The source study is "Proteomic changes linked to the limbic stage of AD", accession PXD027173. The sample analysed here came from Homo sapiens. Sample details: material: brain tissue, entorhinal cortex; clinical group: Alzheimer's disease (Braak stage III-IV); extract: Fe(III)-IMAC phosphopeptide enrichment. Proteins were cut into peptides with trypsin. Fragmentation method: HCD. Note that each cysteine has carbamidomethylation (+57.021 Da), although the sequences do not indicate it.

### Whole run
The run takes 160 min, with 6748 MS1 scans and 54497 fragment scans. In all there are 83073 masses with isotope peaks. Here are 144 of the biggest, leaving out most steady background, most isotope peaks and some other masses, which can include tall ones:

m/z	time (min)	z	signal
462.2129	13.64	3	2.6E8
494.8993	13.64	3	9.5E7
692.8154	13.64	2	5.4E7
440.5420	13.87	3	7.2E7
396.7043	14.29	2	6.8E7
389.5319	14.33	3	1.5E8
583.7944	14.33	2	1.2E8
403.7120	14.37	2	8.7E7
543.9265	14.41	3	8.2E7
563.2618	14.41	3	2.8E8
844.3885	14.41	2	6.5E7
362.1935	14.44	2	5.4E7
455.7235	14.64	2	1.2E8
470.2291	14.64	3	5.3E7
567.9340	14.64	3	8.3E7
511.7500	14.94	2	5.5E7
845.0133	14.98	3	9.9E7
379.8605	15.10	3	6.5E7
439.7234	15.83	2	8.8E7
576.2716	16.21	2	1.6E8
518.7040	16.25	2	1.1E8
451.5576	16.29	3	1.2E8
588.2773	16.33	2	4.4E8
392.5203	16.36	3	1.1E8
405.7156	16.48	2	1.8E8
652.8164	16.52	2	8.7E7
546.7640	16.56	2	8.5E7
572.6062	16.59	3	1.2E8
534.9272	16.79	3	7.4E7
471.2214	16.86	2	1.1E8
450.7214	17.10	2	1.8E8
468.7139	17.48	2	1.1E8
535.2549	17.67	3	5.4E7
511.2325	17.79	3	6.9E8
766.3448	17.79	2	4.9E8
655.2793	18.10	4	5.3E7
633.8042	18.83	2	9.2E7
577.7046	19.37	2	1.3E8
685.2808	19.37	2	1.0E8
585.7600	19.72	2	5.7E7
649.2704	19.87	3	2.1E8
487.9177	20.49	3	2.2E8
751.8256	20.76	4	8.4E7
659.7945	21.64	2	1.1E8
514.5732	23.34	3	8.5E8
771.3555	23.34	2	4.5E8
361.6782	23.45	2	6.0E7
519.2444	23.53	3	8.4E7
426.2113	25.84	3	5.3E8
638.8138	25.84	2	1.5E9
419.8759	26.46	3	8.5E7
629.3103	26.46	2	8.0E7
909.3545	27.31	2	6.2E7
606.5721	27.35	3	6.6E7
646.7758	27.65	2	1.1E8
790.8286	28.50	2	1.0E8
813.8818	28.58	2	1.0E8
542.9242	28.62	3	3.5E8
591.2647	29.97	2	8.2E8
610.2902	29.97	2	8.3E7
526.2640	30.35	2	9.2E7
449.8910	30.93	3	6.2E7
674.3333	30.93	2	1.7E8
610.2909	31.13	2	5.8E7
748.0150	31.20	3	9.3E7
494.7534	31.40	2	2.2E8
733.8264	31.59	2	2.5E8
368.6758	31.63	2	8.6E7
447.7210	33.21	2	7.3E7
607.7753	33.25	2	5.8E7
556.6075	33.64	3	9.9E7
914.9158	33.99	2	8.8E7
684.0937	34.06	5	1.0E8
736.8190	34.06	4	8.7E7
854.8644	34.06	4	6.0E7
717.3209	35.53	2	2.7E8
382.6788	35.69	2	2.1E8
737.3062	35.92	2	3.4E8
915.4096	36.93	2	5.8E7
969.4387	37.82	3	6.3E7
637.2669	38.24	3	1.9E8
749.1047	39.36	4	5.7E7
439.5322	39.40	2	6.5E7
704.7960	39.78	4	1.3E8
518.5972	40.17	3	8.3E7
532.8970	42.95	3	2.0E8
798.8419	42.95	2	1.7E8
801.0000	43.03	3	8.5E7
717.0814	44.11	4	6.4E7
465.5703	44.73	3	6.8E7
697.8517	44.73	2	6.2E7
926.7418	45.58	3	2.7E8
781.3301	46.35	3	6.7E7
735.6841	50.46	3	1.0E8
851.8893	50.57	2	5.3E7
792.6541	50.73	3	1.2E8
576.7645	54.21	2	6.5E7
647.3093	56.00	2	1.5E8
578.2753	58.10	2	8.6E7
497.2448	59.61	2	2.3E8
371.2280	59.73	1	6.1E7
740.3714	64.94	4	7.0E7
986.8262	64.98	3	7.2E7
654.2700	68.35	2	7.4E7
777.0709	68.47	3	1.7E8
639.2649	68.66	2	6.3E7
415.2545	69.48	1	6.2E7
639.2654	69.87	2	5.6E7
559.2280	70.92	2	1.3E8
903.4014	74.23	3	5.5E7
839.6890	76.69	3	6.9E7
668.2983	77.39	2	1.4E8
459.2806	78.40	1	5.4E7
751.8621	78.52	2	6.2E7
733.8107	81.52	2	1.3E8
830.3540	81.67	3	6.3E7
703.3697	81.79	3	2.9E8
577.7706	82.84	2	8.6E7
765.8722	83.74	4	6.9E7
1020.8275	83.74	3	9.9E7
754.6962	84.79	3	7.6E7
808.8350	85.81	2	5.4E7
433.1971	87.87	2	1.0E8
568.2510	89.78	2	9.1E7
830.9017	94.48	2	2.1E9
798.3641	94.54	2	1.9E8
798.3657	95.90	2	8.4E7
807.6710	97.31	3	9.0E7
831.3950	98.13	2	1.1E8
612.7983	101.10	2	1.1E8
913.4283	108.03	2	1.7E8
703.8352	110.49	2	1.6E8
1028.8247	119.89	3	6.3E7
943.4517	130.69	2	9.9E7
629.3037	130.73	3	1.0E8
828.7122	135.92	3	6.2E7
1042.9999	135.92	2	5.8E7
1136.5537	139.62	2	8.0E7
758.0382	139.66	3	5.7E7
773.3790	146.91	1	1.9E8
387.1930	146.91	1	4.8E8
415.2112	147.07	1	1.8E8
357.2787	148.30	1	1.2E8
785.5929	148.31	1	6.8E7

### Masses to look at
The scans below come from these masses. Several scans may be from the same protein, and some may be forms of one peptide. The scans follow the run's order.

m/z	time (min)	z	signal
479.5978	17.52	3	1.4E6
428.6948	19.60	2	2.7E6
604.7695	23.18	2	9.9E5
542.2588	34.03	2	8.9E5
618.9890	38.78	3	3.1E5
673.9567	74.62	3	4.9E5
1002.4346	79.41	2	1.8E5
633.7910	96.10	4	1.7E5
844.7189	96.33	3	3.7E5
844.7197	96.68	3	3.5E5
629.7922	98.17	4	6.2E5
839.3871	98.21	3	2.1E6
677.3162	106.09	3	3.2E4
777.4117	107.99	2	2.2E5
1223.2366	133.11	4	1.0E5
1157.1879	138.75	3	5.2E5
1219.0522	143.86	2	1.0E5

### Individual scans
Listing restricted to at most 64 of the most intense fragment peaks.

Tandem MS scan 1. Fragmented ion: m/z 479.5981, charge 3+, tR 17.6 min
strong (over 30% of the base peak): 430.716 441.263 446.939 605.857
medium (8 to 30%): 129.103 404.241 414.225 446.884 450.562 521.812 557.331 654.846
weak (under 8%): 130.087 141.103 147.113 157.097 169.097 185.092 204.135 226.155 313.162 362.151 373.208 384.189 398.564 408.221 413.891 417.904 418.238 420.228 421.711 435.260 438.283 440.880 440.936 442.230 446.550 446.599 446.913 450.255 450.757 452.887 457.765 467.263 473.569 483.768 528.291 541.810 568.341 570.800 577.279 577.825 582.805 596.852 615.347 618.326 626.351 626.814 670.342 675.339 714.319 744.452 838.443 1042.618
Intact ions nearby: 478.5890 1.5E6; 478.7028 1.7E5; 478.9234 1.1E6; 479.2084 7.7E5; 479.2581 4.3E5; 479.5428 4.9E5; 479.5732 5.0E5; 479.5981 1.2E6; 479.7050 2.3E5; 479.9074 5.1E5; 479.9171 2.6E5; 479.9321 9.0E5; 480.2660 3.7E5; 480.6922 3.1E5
Rank 1: KPAPPRPKPPS[Phospho]GK 99%
Ions assigned: y1 147.113 | y2 204.135 | y10++ 570.800 | y12++ 654.846 | b2 226.155 | b7 744.452 | y1-H2O 129.103 | y1-NH3 130.087 | y5-H3PO4 467.263 | y10-H3PO4 1042.618 | y10-H3PO4++ 521.812 | y11-H3PO4++ 557.331 | y12-H3PO4++ 605.857 | b11-H3PO4++ 568.341 | b12-H3PO4++ 596.852 | p-H3PO4+++ 446.939 | internal PA-CO 141.103 | internal PA 169.097

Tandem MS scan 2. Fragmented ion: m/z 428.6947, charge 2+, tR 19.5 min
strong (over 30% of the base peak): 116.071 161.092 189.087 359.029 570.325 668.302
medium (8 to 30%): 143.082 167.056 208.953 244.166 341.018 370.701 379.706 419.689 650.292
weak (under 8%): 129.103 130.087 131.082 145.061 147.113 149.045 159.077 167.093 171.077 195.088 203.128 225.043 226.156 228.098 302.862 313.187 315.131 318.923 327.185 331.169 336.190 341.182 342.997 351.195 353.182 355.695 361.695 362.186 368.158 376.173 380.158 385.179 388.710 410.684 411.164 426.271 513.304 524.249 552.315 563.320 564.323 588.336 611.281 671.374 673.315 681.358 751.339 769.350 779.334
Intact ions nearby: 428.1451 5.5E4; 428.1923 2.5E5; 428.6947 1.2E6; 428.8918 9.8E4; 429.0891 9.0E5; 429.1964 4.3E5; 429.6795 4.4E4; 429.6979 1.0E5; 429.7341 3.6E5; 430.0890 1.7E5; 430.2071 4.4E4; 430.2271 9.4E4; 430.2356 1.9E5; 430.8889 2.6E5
Rank 1: STGSLS[Phospho]PK 99%
Ions assigned: y1 147.113 | y2 244.166 | y3 411.164 | y4 524.249 | y5 611.281 | y6 668.302 | y7 769.350 | y7++ 385.179 | b2 189.087 | y1-H2O 129.103 | y1-NH3 130.087 | y2-H2O 226.156 | y3-H3PO4 313.187 | y4-H3PO4 426.271 | y5-H3PO4 513.304 | y6-H3PO4 570.325 | y6-H2O 650.292 | y7-H3PO4 671.374 | y7-H2O 751.339 | y7-H3PO4++ 336.190 | y7-H2O++ 376.173 | b2-H2O 171.077 | b3-H2O 228.098 | b4-H2O 315.131 | a2 161.092 | p-H3PO4++ 379.706 | p-H2O++ 419.689 | internal TG-CO 131.082 | internal GS 145.061 | internal TG 159.077

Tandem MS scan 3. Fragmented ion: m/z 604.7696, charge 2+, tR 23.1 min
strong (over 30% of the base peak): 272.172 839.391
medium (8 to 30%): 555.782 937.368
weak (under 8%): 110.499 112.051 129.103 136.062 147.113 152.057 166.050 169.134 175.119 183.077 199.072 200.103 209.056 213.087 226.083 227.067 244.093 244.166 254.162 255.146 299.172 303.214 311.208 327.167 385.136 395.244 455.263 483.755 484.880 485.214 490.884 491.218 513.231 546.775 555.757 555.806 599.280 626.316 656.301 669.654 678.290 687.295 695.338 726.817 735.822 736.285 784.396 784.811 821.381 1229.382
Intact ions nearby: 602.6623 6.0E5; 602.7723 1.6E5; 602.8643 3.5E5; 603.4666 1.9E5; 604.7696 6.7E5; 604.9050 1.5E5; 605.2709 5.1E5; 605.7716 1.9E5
Rank 1: SGS[Phospho]LKGPDDPR 90% / S[Phospho]GSLKGPDDPR 10%
Too few site-determining ions to place the modification firmly.
Ions assigned (first sequence): y1 175.119 | y2 272.172 | y5 599.280 | y6 656.301 | y7 784.396 | b9 937.368 | y2-H2O 254.162 | y2-NH3 255.146 | y9-H3PO4++ 483.755 | b4-H3PO4 327.167 | b5-H3PO4 455.263 | b9-H3PO4 839.391 | p-H3PO4++ 555.782 | internal PD 213.087 | internal GPDD 385.136

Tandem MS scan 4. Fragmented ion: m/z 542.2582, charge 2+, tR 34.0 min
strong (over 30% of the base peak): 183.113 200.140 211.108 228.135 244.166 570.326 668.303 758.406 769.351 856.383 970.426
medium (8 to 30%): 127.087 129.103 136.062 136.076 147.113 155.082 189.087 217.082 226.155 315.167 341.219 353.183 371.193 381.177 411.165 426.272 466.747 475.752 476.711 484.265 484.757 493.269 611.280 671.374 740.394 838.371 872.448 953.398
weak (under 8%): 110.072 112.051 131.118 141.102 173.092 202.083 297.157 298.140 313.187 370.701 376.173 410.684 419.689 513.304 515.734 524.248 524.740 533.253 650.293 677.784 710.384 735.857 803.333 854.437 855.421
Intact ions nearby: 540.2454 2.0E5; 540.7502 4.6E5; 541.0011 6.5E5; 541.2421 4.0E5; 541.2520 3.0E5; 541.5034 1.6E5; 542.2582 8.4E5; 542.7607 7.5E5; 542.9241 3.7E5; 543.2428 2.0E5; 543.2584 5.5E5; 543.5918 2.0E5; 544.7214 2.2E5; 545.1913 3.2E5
Against scan 2, the neutral mass is about 227.13 Da heavier. Recurring here: that scan's y1, y2, y3, y4, y5, y6 and y7.
Rank 1: LNSTGSLS[Phospho]PK 99%
Ions assigned: y1 147.113 | y2 244.166 | y3 411.165 | y4 524.248 | y5 611.280 | y6 668.303 | y7 769.351 | y8 856.383 | y9 970.426 | b2 228.135 | b3 315.167 | y1-H2O 129.103 | y2-H2O 226.155 | y3-H3PO4 313.187 | y4-H3PO4 426.272 | y5-H3PO4 513.304 | y6-H3PO4 570.326 | y6-H2O 650.293 | y7-H3PO4 671.374 | y7-H2O++ 376.173 | y8-H3PO4 758.406 | y8-H2O 838.371 | y8-H2O++ 419.689 | y9-H3PO4 872.448 | y9-NH3 953.398 | y9-H2O++ 476.711 | b2-NH3 211.108 | b3-H2O 297.157 | b3-NH3 298.140 | a2 200.140 | p-H3PO4++ 493.269 | p-H2O++ 533.253 | internal ST 189.087 | internal NS 202.083

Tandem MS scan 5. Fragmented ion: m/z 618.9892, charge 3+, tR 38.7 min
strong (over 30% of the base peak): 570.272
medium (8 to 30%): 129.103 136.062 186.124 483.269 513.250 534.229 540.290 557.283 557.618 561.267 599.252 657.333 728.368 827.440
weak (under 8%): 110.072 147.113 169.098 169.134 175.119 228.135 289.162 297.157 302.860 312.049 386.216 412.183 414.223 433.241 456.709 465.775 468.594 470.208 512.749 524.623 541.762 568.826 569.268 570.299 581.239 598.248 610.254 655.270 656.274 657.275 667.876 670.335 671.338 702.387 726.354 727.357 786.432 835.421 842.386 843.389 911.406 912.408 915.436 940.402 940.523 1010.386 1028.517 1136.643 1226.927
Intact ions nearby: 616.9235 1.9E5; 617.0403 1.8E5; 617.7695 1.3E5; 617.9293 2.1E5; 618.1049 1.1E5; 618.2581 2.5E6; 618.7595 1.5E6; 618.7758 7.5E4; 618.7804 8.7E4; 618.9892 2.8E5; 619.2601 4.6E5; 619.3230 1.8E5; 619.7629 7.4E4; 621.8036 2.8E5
Rank 1: GKPAS[Phospho]PTPVIVASHTANK 95%
Ions assigned: y1 147.113 | y4 433.241 | y5 570.299 | y6 657.333 | y7 728.368 | y8 827.440 | y8++ 414.223 | y9 940.523 | y11 1136.643 | y11++ 568.826 | y13++ 667.876 | y16++ 835.421 | y16+++ 557.283 | b2 186.124 | b9 915.436 | b10 1028.517 | y1-H2O 129.103 | y14-H3PO4++ 702.387 | y16-H3PO4++ 786.432 | b2-NH3 169.098 | b10-H3PO4++ 465.775 | H immonium 110.072 | y16+++ iso1 557.618

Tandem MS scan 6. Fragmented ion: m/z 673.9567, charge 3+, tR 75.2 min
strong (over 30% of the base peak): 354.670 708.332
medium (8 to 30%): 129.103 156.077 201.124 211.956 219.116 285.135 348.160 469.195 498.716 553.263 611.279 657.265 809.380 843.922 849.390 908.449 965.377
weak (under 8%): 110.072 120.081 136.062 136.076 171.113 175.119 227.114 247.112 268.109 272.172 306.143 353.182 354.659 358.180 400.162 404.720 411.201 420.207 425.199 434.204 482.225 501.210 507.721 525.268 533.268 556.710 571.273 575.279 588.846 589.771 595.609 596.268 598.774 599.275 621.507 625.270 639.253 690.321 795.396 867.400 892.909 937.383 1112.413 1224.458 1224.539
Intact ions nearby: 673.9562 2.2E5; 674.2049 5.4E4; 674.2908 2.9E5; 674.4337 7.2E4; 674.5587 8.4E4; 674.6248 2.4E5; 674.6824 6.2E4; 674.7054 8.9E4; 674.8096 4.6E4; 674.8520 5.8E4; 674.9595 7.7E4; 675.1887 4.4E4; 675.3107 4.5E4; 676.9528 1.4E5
Rank 1: FHDTSS[Phospho]PLM[Oxidation]VTPPSAEAH 70% / FHDTS[Phospho]SPLM[Oxidation]VTPPSAEAH 25%
Too few site-determining ions to place the modification firmly.
Ions assigned (first sequence): y1 156.077 | y2 227.114 | y6 611.279 | y6++ 306.143 | y7 708.332 | y7++ 354.670 | y8 809.380 | y9 908.449 | b2 285.135 | b3 400.162 | b4 501.210 | b8 965.377 | b9 1112.413 | b9++ 556.710 | y7-H2O 690.321 | b6-H3PO4 657.265 | b8-H3PO4 867.400 | b8-H3PO4++ 434.204 | b9-H3PO4++ 507.721 | a8 937.383 | internal VT 201.124 | internal M[Oxidation]V-CO 219.116 | internal M[Oxidation]V 247.112 | internal M[Oxidation]VT 348.160 | internal PPSA 353.182 | internal PLM[Oxidation] 358.180 | internal PPSAE 482.225 | internal PPSAEA 553.263 | H immonium 110.072 | F immonium 120.081

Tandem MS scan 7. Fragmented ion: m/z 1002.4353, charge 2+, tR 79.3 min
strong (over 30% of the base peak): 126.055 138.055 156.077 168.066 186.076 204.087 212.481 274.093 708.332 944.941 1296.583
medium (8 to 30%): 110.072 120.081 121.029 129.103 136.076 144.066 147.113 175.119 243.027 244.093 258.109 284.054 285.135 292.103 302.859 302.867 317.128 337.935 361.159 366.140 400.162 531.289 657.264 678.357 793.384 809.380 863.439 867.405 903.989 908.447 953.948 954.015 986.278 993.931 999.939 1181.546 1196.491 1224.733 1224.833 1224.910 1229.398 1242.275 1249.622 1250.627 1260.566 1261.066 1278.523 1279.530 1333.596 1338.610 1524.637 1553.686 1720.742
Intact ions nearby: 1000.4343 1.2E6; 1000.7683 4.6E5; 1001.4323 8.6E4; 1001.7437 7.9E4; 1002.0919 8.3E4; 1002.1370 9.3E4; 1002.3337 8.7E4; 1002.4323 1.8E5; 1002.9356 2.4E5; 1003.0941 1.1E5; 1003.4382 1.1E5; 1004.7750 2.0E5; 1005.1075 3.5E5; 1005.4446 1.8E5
Rank 1: FHDTSS[Phospho]PLMVTPPSAEAH 45% / FHDTS[Phospho]SPLMVTPPSAEAH 25% / FHDT[Phospho]SSPLMVTPPSAEAH 15%
Too few site-determining ions to place the modification firmly.
Ions assigned (first sequence): y1 156.077 | y7 708.332 | y8 809.380 | y9 908.447 | y12 1249.622 | b2 285.135 | b3 400.162 | b6-H3PO4 657.264 | b8-H3PO4 867.405 | b11-H2O 1278.523 | H immonium 110.072 | F immonium 120.081 | b11-H2O iso1 1279.530

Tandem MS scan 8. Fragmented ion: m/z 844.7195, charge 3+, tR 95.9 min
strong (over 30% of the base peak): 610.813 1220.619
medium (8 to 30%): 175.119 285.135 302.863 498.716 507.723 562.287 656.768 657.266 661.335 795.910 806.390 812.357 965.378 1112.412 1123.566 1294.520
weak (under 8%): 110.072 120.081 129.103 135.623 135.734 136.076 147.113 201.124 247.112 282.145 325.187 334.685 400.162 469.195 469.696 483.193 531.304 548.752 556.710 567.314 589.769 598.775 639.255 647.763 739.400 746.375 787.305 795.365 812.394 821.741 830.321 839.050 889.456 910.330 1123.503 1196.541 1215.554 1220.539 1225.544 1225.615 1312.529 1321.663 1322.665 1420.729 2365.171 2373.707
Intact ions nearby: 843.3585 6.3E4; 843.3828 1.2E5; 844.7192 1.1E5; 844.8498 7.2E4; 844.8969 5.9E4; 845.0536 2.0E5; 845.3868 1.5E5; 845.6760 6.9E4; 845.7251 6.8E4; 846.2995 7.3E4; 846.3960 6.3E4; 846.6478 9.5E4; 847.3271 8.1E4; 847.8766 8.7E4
Rank 1: FHDTSS[Phospho]PLM[Oxidation]VTPPSAEAHWAVR 70% / FHDTS[Phospho]SPLM[Oxidation]VTPPSAEAHWAVR 20% / FHDT[Phospho]SSPLM[Oxidation]VTPPSAEAHWAVR 5%
Too few site-determining ions to place the modification firmly.
Ions assigned (first sequence): y1 175.119 | y4 531.304 | y5++ 334.685 | y6 739.400 | y10 1123.566 | y10++ 562.287 | y11 1220.619 | y11++ 610.813 | y12 1321.663 | y12++ 661.335 | y13 1420.729 | y16++ 889.456 | b2 285.135 | b3 400.162 | b8 965.378 | b8++ 483.193 | b9 1112.412 | b9++ 556.710 | b11 1312.529 | b11++ 656.768 | b6-H3PO4 657.266 | b9-H3PO4++ 507.723 | b11-H2O 1294.520 | b11-H2O++ 647.763 | p-NH3+++ 839.050 | internal VT 201.124 | internal M[Oxidation]V 247.112 | internal PPS 282.145 | H immonium 110.072 | F immonium 120.081 | y12 iso1 1322.665

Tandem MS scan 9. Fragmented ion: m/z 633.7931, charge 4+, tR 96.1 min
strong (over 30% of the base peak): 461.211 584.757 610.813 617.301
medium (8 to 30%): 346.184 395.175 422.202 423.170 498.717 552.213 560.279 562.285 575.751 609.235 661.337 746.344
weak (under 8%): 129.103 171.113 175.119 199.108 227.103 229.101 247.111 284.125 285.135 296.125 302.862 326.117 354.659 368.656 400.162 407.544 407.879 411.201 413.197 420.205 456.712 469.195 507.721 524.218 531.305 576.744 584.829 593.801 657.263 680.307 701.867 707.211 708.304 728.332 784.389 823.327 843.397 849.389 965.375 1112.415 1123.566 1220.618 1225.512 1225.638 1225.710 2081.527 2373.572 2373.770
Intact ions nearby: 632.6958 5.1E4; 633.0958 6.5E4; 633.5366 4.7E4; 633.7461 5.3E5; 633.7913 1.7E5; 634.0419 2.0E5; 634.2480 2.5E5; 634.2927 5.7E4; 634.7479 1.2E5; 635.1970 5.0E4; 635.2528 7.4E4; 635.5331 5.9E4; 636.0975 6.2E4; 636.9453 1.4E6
Rank 1: FHDTSS[Phospho]PLM[Oxidation]VTPPSAEAHWAVR 60% / FHDTS[Phospho]SPLM[Oxidation]VTPPSAEAHWAVR 20% / FHDT[Phospho]SSPLM[Oxidation]VTPPSAEAHWAVR 10%
Too few site-determining ions to place the modification firmly.
Ions assigned (first sequence): y1 175.119 | y4 531.305 | y10 1123.566 | y10++ 562.285 | y11 1220.618 | y11++ 610.813 | y11+++ 407.544 | y12++ 661.337 | y14++ 784.389 | b2 285.135 | b3 400.162 | b8 965.375 | b9 1112.415 | y13-H2O++ 701.867 | b6-H3PO4 657.263 | b9-H3PO4++ 507.721 | y11+++ iso1 407.879

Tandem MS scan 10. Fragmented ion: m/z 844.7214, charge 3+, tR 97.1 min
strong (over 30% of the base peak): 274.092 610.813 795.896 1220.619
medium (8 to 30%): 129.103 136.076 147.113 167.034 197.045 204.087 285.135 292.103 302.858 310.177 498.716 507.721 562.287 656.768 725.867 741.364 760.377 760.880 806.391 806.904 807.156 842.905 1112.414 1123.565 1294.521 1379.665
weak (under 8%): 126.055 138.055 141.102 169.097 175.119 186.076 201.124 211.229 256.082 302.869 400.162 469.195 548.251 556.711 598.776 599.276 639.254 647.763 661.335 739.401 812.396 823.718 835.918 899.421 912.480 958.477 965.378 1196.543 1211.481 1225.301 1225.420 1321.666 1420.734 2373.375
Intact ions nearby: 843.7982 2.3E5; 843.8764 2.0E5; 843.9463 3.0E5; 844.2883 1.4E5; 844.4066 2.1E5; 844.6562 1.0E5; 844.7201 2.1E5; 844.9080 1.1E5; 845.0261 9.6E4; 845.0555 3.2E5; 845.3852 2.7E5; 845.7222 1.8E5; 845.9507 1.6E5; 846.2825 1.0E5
Rank 1: FHDTSS[Phospho]PLM[Oxidation]VTPPSAEAHWAVR 60% / FHDTS[Phospho]SPLM[Oxidation]VTPPSAEAHWAVR 20% / FHDT[Phospho]SSPLM[Oxidation]VTPPSAEAHWAVR 10%
Too few site-determining ions to place the modification firmly.
Ions assigned (first sequence): y1 175.119 | y6 739.401 | y10 1123.565 | y10++ 562.287 | y11 1220.619 | y11++ 610.813 | y12 1321.666 | y12++ 661.335 | y13 1420.734 | b2 285.135 | b3 400.162 | b8 965.378 | b9 1112.414 | b9++ 556.711 | b10 1211.481 | b11++ 656.768 | b9-H3PO4++ 507.721 | b11-H2O 1294.521 | b11-H2O++ 647.763

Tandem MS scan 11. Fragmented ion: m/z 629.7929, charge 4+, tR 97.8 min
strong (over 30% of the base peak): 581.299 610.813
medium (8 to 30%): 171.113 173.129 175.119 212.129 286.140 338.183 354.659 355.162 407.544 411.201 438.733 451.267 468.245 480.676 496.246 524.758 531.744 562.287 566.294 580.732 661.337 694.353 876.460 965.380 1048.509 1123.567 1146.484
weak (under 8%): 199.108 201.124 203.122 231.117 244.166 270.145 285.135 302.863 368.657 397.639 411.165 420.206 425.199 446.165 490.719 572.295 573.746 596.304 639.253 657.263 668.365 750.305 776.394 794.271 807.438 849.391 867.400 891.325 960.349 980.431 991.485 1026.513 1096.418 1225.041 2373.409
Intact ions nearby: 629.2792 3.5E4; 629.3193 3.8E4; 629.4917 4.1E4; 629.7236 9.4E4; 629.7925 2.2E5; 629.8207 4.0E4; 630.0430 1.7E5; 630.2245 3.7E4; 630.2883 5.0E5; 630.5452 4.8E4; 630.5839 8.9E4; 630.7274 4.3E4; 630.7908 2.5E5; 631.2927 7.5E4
Rank 1: FHDTSS[Phospho]PLMVTPPSAEAHWAVR 65% / FHDTS[Phospho]SPLMVTPPSAEAHWAVR 15% / FHDT[Phospho]SSPLMVTPPSAEAHWAVR 5%
Too few site-determining ions to place the modification firmly.
Ions assigned (first sequence): y1 175.119 | y5 668.365 | y9 1026.513 | y10 1123.567 | y10++ 562.287 | y11++ 610.813 | y11+++ 407.544 | y12++ 661.337 | y14++ 776.394 | b2 285.135 | b8 965.380 | b9 1096.418 | b6-H3PO4 657.263 | b8-H3PO4 867.400

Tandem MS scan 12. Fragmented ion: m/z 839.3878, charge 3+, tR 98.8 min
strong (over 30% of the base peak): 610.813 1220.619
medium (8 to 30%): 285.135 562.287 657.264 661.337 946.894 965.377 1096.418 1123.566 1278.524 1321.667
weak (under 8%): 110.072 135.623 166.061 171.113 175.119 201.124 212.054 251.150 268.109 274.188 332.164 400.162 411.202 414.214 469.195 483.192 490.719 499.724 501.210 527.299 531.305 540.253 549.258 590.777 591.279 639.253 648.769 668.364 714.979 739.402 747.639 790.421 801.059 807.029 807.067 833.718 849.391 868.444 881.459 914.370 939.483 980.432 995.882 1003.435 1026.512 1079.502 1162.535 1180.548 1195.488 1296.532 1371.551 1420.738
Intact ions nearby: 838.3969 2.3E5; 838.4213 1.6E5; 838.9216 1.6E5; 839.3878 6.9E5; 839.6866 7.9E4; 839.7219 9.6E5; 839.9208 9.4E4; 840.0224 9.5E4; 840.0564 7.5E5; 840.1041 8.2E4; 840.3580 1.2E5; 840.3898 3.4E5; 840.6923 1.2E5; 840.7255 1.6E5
Rank 1: FHDTSS[Phospho]PLMVTPPSAEAHWAVR 70% / FHDTS[Phospho]SPLMVTPPSAEAHWAVR 25%
Too few site-determining ions to place the modification firmly.
Ions assigned (first sequence): y1 175.119 | y2 274.188 | y4 531.305 | y5 668.364 | y6 739.402 | y7 868.444 | y8 939.483 | y9 1026.512 | y10 1123.566 | y10++ 562.287 | y11 1220.619 | y11++ 610.813 | y12 1321.667 | y12++ 661.337 | y13 1420.738 | y16++ 881.459 | b2 285.135 | b3 400.162 | b4 501.210 | b8 965.377 | b8++ 483.192 | b9 1096.418 | b10 1195.488 | b11 1296.532 | b11++ 648.769 | b6-H3PO4 657.264 | b9-H3PO4++ 499.724 | b10-H3PO4++ 549.258 | b11-H2O 1278.524 | p-NH3+++ 833.718 | internal AV 171.113 | internal VT 201.124 | internal MVT 332.164 | H immonium 110.072

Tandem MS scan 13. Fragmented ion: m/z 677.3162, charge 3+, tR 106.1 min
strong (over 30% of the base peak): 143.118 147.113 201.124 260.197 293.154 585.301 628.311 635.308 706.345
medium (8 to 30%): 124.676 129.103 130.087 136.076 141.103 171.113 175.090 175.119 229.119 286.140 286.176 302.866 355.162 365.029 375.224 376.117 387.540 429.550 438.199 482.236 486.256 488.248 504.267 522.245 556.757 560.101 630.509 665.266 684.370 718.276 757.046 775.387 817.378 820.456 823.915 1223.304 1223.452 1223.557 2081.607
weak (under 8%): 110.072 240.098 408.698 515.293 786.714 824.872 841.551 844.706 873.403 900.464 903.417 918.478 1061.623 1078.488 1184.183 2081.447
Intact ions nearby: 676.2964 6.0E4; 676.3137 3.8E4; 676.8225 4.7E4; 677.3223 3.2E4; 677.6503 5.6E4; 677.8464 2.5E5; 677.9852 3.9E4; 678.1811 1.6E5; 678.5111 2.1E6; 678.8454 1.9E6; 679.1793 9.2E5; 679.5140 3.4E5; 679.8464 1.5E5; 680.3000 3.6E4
Rank 1: GIDPPQVLS[Phospho]PDM[Oxidation]VPPSER 99%
Ions assigned: y1 175.119 | y4 488.248 | y5 585.301 | y5++ 293.154 | y6 684.370 | y9++ 522.245 | b2 171.113 | b3 286.140 | b8 820.456 | y10-H3PO4++ 556.757 | y14-H3PO4++ 775.387 | y15-H3PO4++ 823.915 | a2 143.118 | internal DPPQ 438.199

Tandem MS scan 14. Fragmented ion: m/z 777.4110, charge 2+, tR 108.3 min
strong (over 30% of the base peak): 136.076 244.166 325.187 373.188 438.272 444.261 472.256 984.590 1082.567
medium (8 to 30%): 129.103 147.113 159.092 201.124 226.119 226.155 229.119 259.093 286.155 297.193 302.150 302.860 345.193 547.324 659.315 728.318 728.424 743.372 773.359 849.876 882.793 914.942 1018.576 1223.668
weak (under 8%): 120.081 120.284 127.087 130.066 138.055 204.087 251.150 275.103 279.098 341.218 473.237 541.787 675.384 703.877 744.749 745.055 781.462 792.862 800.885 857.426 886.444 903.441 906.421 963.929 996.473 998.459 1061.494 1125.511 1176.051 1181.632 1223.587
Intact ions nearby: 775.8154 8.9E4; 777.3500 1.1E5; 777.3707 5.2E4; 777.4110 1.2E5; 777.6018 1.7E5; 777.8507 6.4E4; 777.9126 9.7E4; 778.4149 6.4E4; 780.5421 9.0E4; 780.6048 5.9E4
Rank 1: FPGAVPVLPAS[Phospho]PPPK 99%
Ions assigned: y1 147.113 | y2 244.166 | y3 341.218 | y4 438.272 | y7 773.359 | y8 886.444 | y10 1082.567 | y10++ 541.787 | y11 1181.632 | y14++ 703.877 | b3 302.150 | b4 373.188 | b5 472.256 | b8 781.462 | y1-H2O 129.103 | y2-H2O 226.155 | y7-H3PO4 675.384 | y10-H3PO4 984.590 | b11-H3PO4 1018.576 | a4 345.193 | a5 444.261 | p-H3PO4++ 728.424 | internal PGA 226.119 | internal PGAV 325.187 | F immonium 120.081

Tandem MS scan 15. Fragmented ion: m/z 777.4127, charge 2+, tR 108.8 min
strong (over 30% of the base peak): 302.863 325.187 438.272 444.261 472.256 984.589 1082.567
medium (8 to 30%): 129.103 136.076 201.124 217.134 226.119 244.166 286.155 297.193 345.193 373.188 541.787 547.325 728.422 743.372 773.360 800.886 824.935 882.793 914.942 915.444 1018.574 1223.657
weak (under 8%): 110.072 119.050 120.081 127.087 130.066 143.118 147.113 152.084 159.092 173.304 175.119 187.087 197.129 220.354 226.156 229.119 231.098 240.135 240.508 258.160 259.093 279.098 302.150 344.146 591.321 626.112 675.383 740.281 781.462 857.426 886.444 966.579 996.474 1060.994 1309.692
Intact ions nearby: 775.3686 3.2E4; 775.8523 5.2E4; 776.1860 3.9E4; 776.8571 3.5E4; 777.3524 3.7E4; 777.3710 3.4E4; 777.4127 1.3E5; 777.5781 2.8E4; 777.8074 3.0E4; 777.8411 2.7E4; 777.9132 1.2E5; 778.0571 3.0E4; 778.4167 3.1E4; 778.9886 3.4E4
Same precursor as scan 14. Shared peaks include scan 14's b8, y1, y2, y4, y7, y8, y10 and y10++.
Rank 1: FPGAVPVLPAS[Phospho]PPPK 99%
Ions assigned: y1 147.113 | y2 244.166 | y4 438.272 | y7 773.360 | y8 886.444 | y10 1082.567 | y10++ 541.787 | y11++ 591.321 | y13 1309.692 | b3 302.150 | b4 373.188 | b5 472.256 | b8 781.462 | y1-H2O 129.103 | y2-H2O 226.156 | y7-H3PO4 675.383 | y10-H3PO4 984.589 | b11-H3PO4 1018.574 | a2 217.134 | a4 345.193 | a5 444.261 | p-H3PO4++ 728.422 | internal VP 197.129 | internal PGA 226.119 | internal PGAV 325.187 | F immonium 120.081

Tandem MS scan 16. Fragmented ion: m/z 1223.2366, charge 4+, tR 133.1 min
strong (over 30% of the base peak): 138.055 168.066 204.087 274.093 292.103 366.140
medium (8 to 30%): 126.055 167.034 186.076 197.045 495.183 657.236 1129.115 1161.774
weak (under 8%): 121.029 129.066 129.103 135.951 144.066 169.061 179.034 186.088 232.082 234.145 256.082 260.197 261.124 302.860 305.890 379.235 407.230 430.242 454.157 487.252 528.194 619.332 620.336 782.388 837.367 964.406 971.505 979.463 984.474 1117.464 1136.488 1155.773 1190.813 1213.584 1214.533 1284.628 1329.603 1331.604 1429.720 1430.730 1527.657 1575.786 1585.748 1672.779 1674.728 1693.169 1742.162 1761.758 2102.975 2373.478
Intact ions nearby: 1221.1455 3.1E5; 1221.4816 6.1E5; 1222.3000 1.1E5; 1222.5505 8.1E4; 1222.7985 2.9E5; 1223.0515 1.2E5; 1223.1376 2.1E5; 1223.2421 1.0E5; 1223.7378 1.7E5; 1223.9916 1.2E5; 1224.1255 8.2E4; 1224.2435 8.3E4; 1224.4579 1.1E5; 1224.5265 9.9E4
Rank 1: no reliable match

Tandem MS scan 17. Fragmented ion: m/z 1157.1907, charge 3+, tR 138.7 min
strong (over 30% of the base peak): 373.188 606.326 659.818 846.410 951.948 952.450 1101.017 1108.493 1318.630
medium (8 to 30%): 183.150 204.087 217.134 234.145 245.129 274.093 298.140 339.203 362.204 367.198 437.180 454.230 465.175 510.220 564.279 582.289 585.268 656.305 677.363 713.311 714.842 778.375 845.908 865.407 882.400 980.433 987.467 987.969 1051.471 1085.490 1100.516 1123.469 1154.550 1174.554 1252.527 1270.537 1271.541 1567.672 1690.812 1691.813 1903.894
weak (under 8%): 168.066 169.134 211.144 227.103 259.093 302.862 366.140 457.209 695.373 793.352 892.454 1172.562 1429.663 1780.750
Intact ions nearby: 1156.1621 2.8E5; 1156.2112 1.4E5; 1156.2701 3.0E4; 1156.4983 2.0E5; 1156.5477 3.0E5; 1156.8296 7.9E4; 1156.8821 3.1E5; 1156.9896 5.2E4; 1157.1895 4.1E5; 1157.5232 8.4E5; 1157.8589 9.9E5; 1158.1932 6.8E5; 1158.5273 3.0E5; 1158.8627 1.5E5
Rank 1: ST[Phospho]PVSQLGSADFPEAPDPFQPLGADSGDPFQSK 55% / S[Phospho]TPVSQLGSADFPEAPDPFQPLGADSGDPFQSK 40%
Too few site-determining ions to place the modification firmly.
Ions assigned (first sequence): y2 234.145 | y3 362.204 | y5 606.326 | y7 778.375 | y8 865.407 | y9 980.433 | y10 1051.471 | y11 1108.493 | y13 1318.630 | y13++ 659.818 | y16 1690.812 | y16++ 845.908 | y18++ 951.948 | y19++ 987.467 | y21++ 1100.516 | b4 465.175 | b7 793.352 | b11 1123.469 | b12 1270.537 | b15 1567.672 | y14-NH3 1429.663 | y14-H2O++ 714.842 | b4-H3PO4 367.198 | b5-H3PO4 454.230 | b6-H3PO4 582.289 | b7-H3PO4 695.373 | b12-H3PO4 1172.562 | b12-H2O 1252.527 | a4 437.180 | internal PL-CO 183.150 | internal PL 211.144 | internal FP-CO 217.134 | internal PE 227.103 | internal FP 245.129 | internal PEA 298.140 | internal QPL 339.203 | internal PFQ 373.188 | internal PDPF 457.209 | internal PEAPD 510.220 | internal PDPFQ 585.268 | y16++ iso1 846.410 | y18++ iso1 952.450 | y19++ iso1 987.969 | b12 iso1 1271.541 | y16 iso1 1691.813

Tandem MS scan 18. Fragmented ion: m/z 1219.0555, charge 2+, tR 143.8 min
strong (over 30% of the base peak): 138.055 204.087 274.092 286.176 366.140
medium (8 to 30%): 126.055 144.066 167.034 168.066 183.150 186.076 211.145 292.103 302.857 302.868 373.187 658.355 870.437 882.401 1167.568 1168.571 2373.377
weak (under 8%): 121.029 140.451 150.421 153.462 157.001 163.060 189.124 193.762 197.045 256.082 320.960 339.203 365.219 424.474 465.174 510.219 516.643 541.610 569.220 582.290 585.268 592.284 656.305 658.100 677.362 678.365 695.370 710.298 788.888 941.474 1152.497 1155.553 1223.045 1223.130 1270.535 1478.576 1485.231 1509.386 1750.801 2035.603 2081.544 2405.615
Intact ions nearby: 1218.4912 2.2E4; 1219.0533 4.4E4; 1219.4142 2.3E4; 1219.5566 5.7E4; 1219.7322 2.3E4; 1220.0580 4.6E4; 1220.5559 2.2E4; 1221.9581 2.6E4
Rank 1: S[Phospho]TPVSQLGSADFPEAPDPFQPLG 60% / ST[Phospho]PVSQLGSADFPEAPDPFQPLG 25%
Too few site-determining ions to place the modification firmly.
Ions assigned (first sequence): y2 189.124 | y3 286.176 | y6 658.355 | y8 870.437 | y9 941.474 | y11 1167.568 | b4 465.174 | b12 1270.535 | b6-H3PO4 582.290 | b7-H3PO4 695.370

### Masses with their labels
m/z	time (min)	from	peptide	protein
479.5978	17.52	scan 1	KPAPPRPKPPS[Phospho]GK	EPS15L1
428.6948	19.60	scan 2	STGSLS[Phospho]PK	EPS15L1
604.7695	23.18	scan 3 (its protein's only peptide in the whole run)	SGS[Phospho]LKGPDDPR (site uncertain)	BICD1 (rests on one peptide)
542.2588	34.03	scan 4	LNSTGSLS[Phospho]PK	EPS15L1
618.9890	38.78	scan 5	GKPAS[Phospho]PTPVIVASHTANK	COPB2
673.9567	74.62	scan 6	FHDTSS[Phospho]PLM[Oxidation]VTPPSAEAH (site uncertain)	EPS15L1
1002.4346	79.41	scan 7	FHDTSS[Phospho]PLMVTPPSAEAH (site uncertain)	EPS15L1
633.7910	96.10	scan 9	FHDTSS[Phospho]PLM[Oxidation]VTPPSAEAHWAVR (site uncertain)	EPS15L1
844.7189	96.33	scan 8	FHDTSS[Phospho]PLM[Oxidation]VTPPSAEAHWAVR (site uncertain)	EPS15L1
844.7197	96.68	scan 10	FHDTSS[Phospho]PLM[Oxidation]VTPPSAEAHWAVR (site uncertain)	EPS15L1
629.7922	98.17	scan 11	FHDTSS[Phospho]PLMVTPPSAEAHWAVR (site uncertain)	EPS15L1
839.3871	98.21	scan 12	FHDTSS[Phospho]PLMVTPPSAEAHWAVR (site uncertain)	EPS15L1
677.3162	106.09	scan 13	GIDPPQVLS[Phospho]PDM[Oxidation]VPPSER	EPS15L1
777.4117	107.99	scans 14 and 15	FPGAVPVLPAS[Phospho]PPPK	EPS15L1
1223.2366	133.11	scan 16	unknown	-
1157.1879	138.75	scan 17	ST[Phospho]PVSQLGSADFPEAPDPFQPLGADSGDPFQSK (site uncertain)	EPS15L1
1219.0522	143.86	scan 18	S[Phospho]TPVSQLGSADFPEAPDPFQPLG (uncertain)	EPS15L1, if the peptide is right

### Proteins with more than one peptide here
- Scans 1, 2, 4, 6, 7, 8, 9, 10, 11, 12, 13, 14, 15 and 17: 8 peptides of Epidermal growth factor receptor substrate 15-like 1 (EPS15L1, Q9UBC2). These scans cover residues 103-124, 219-233, 248-257, 347-364 and 783-828 of its 864 residues. Scan 18 may belong here too.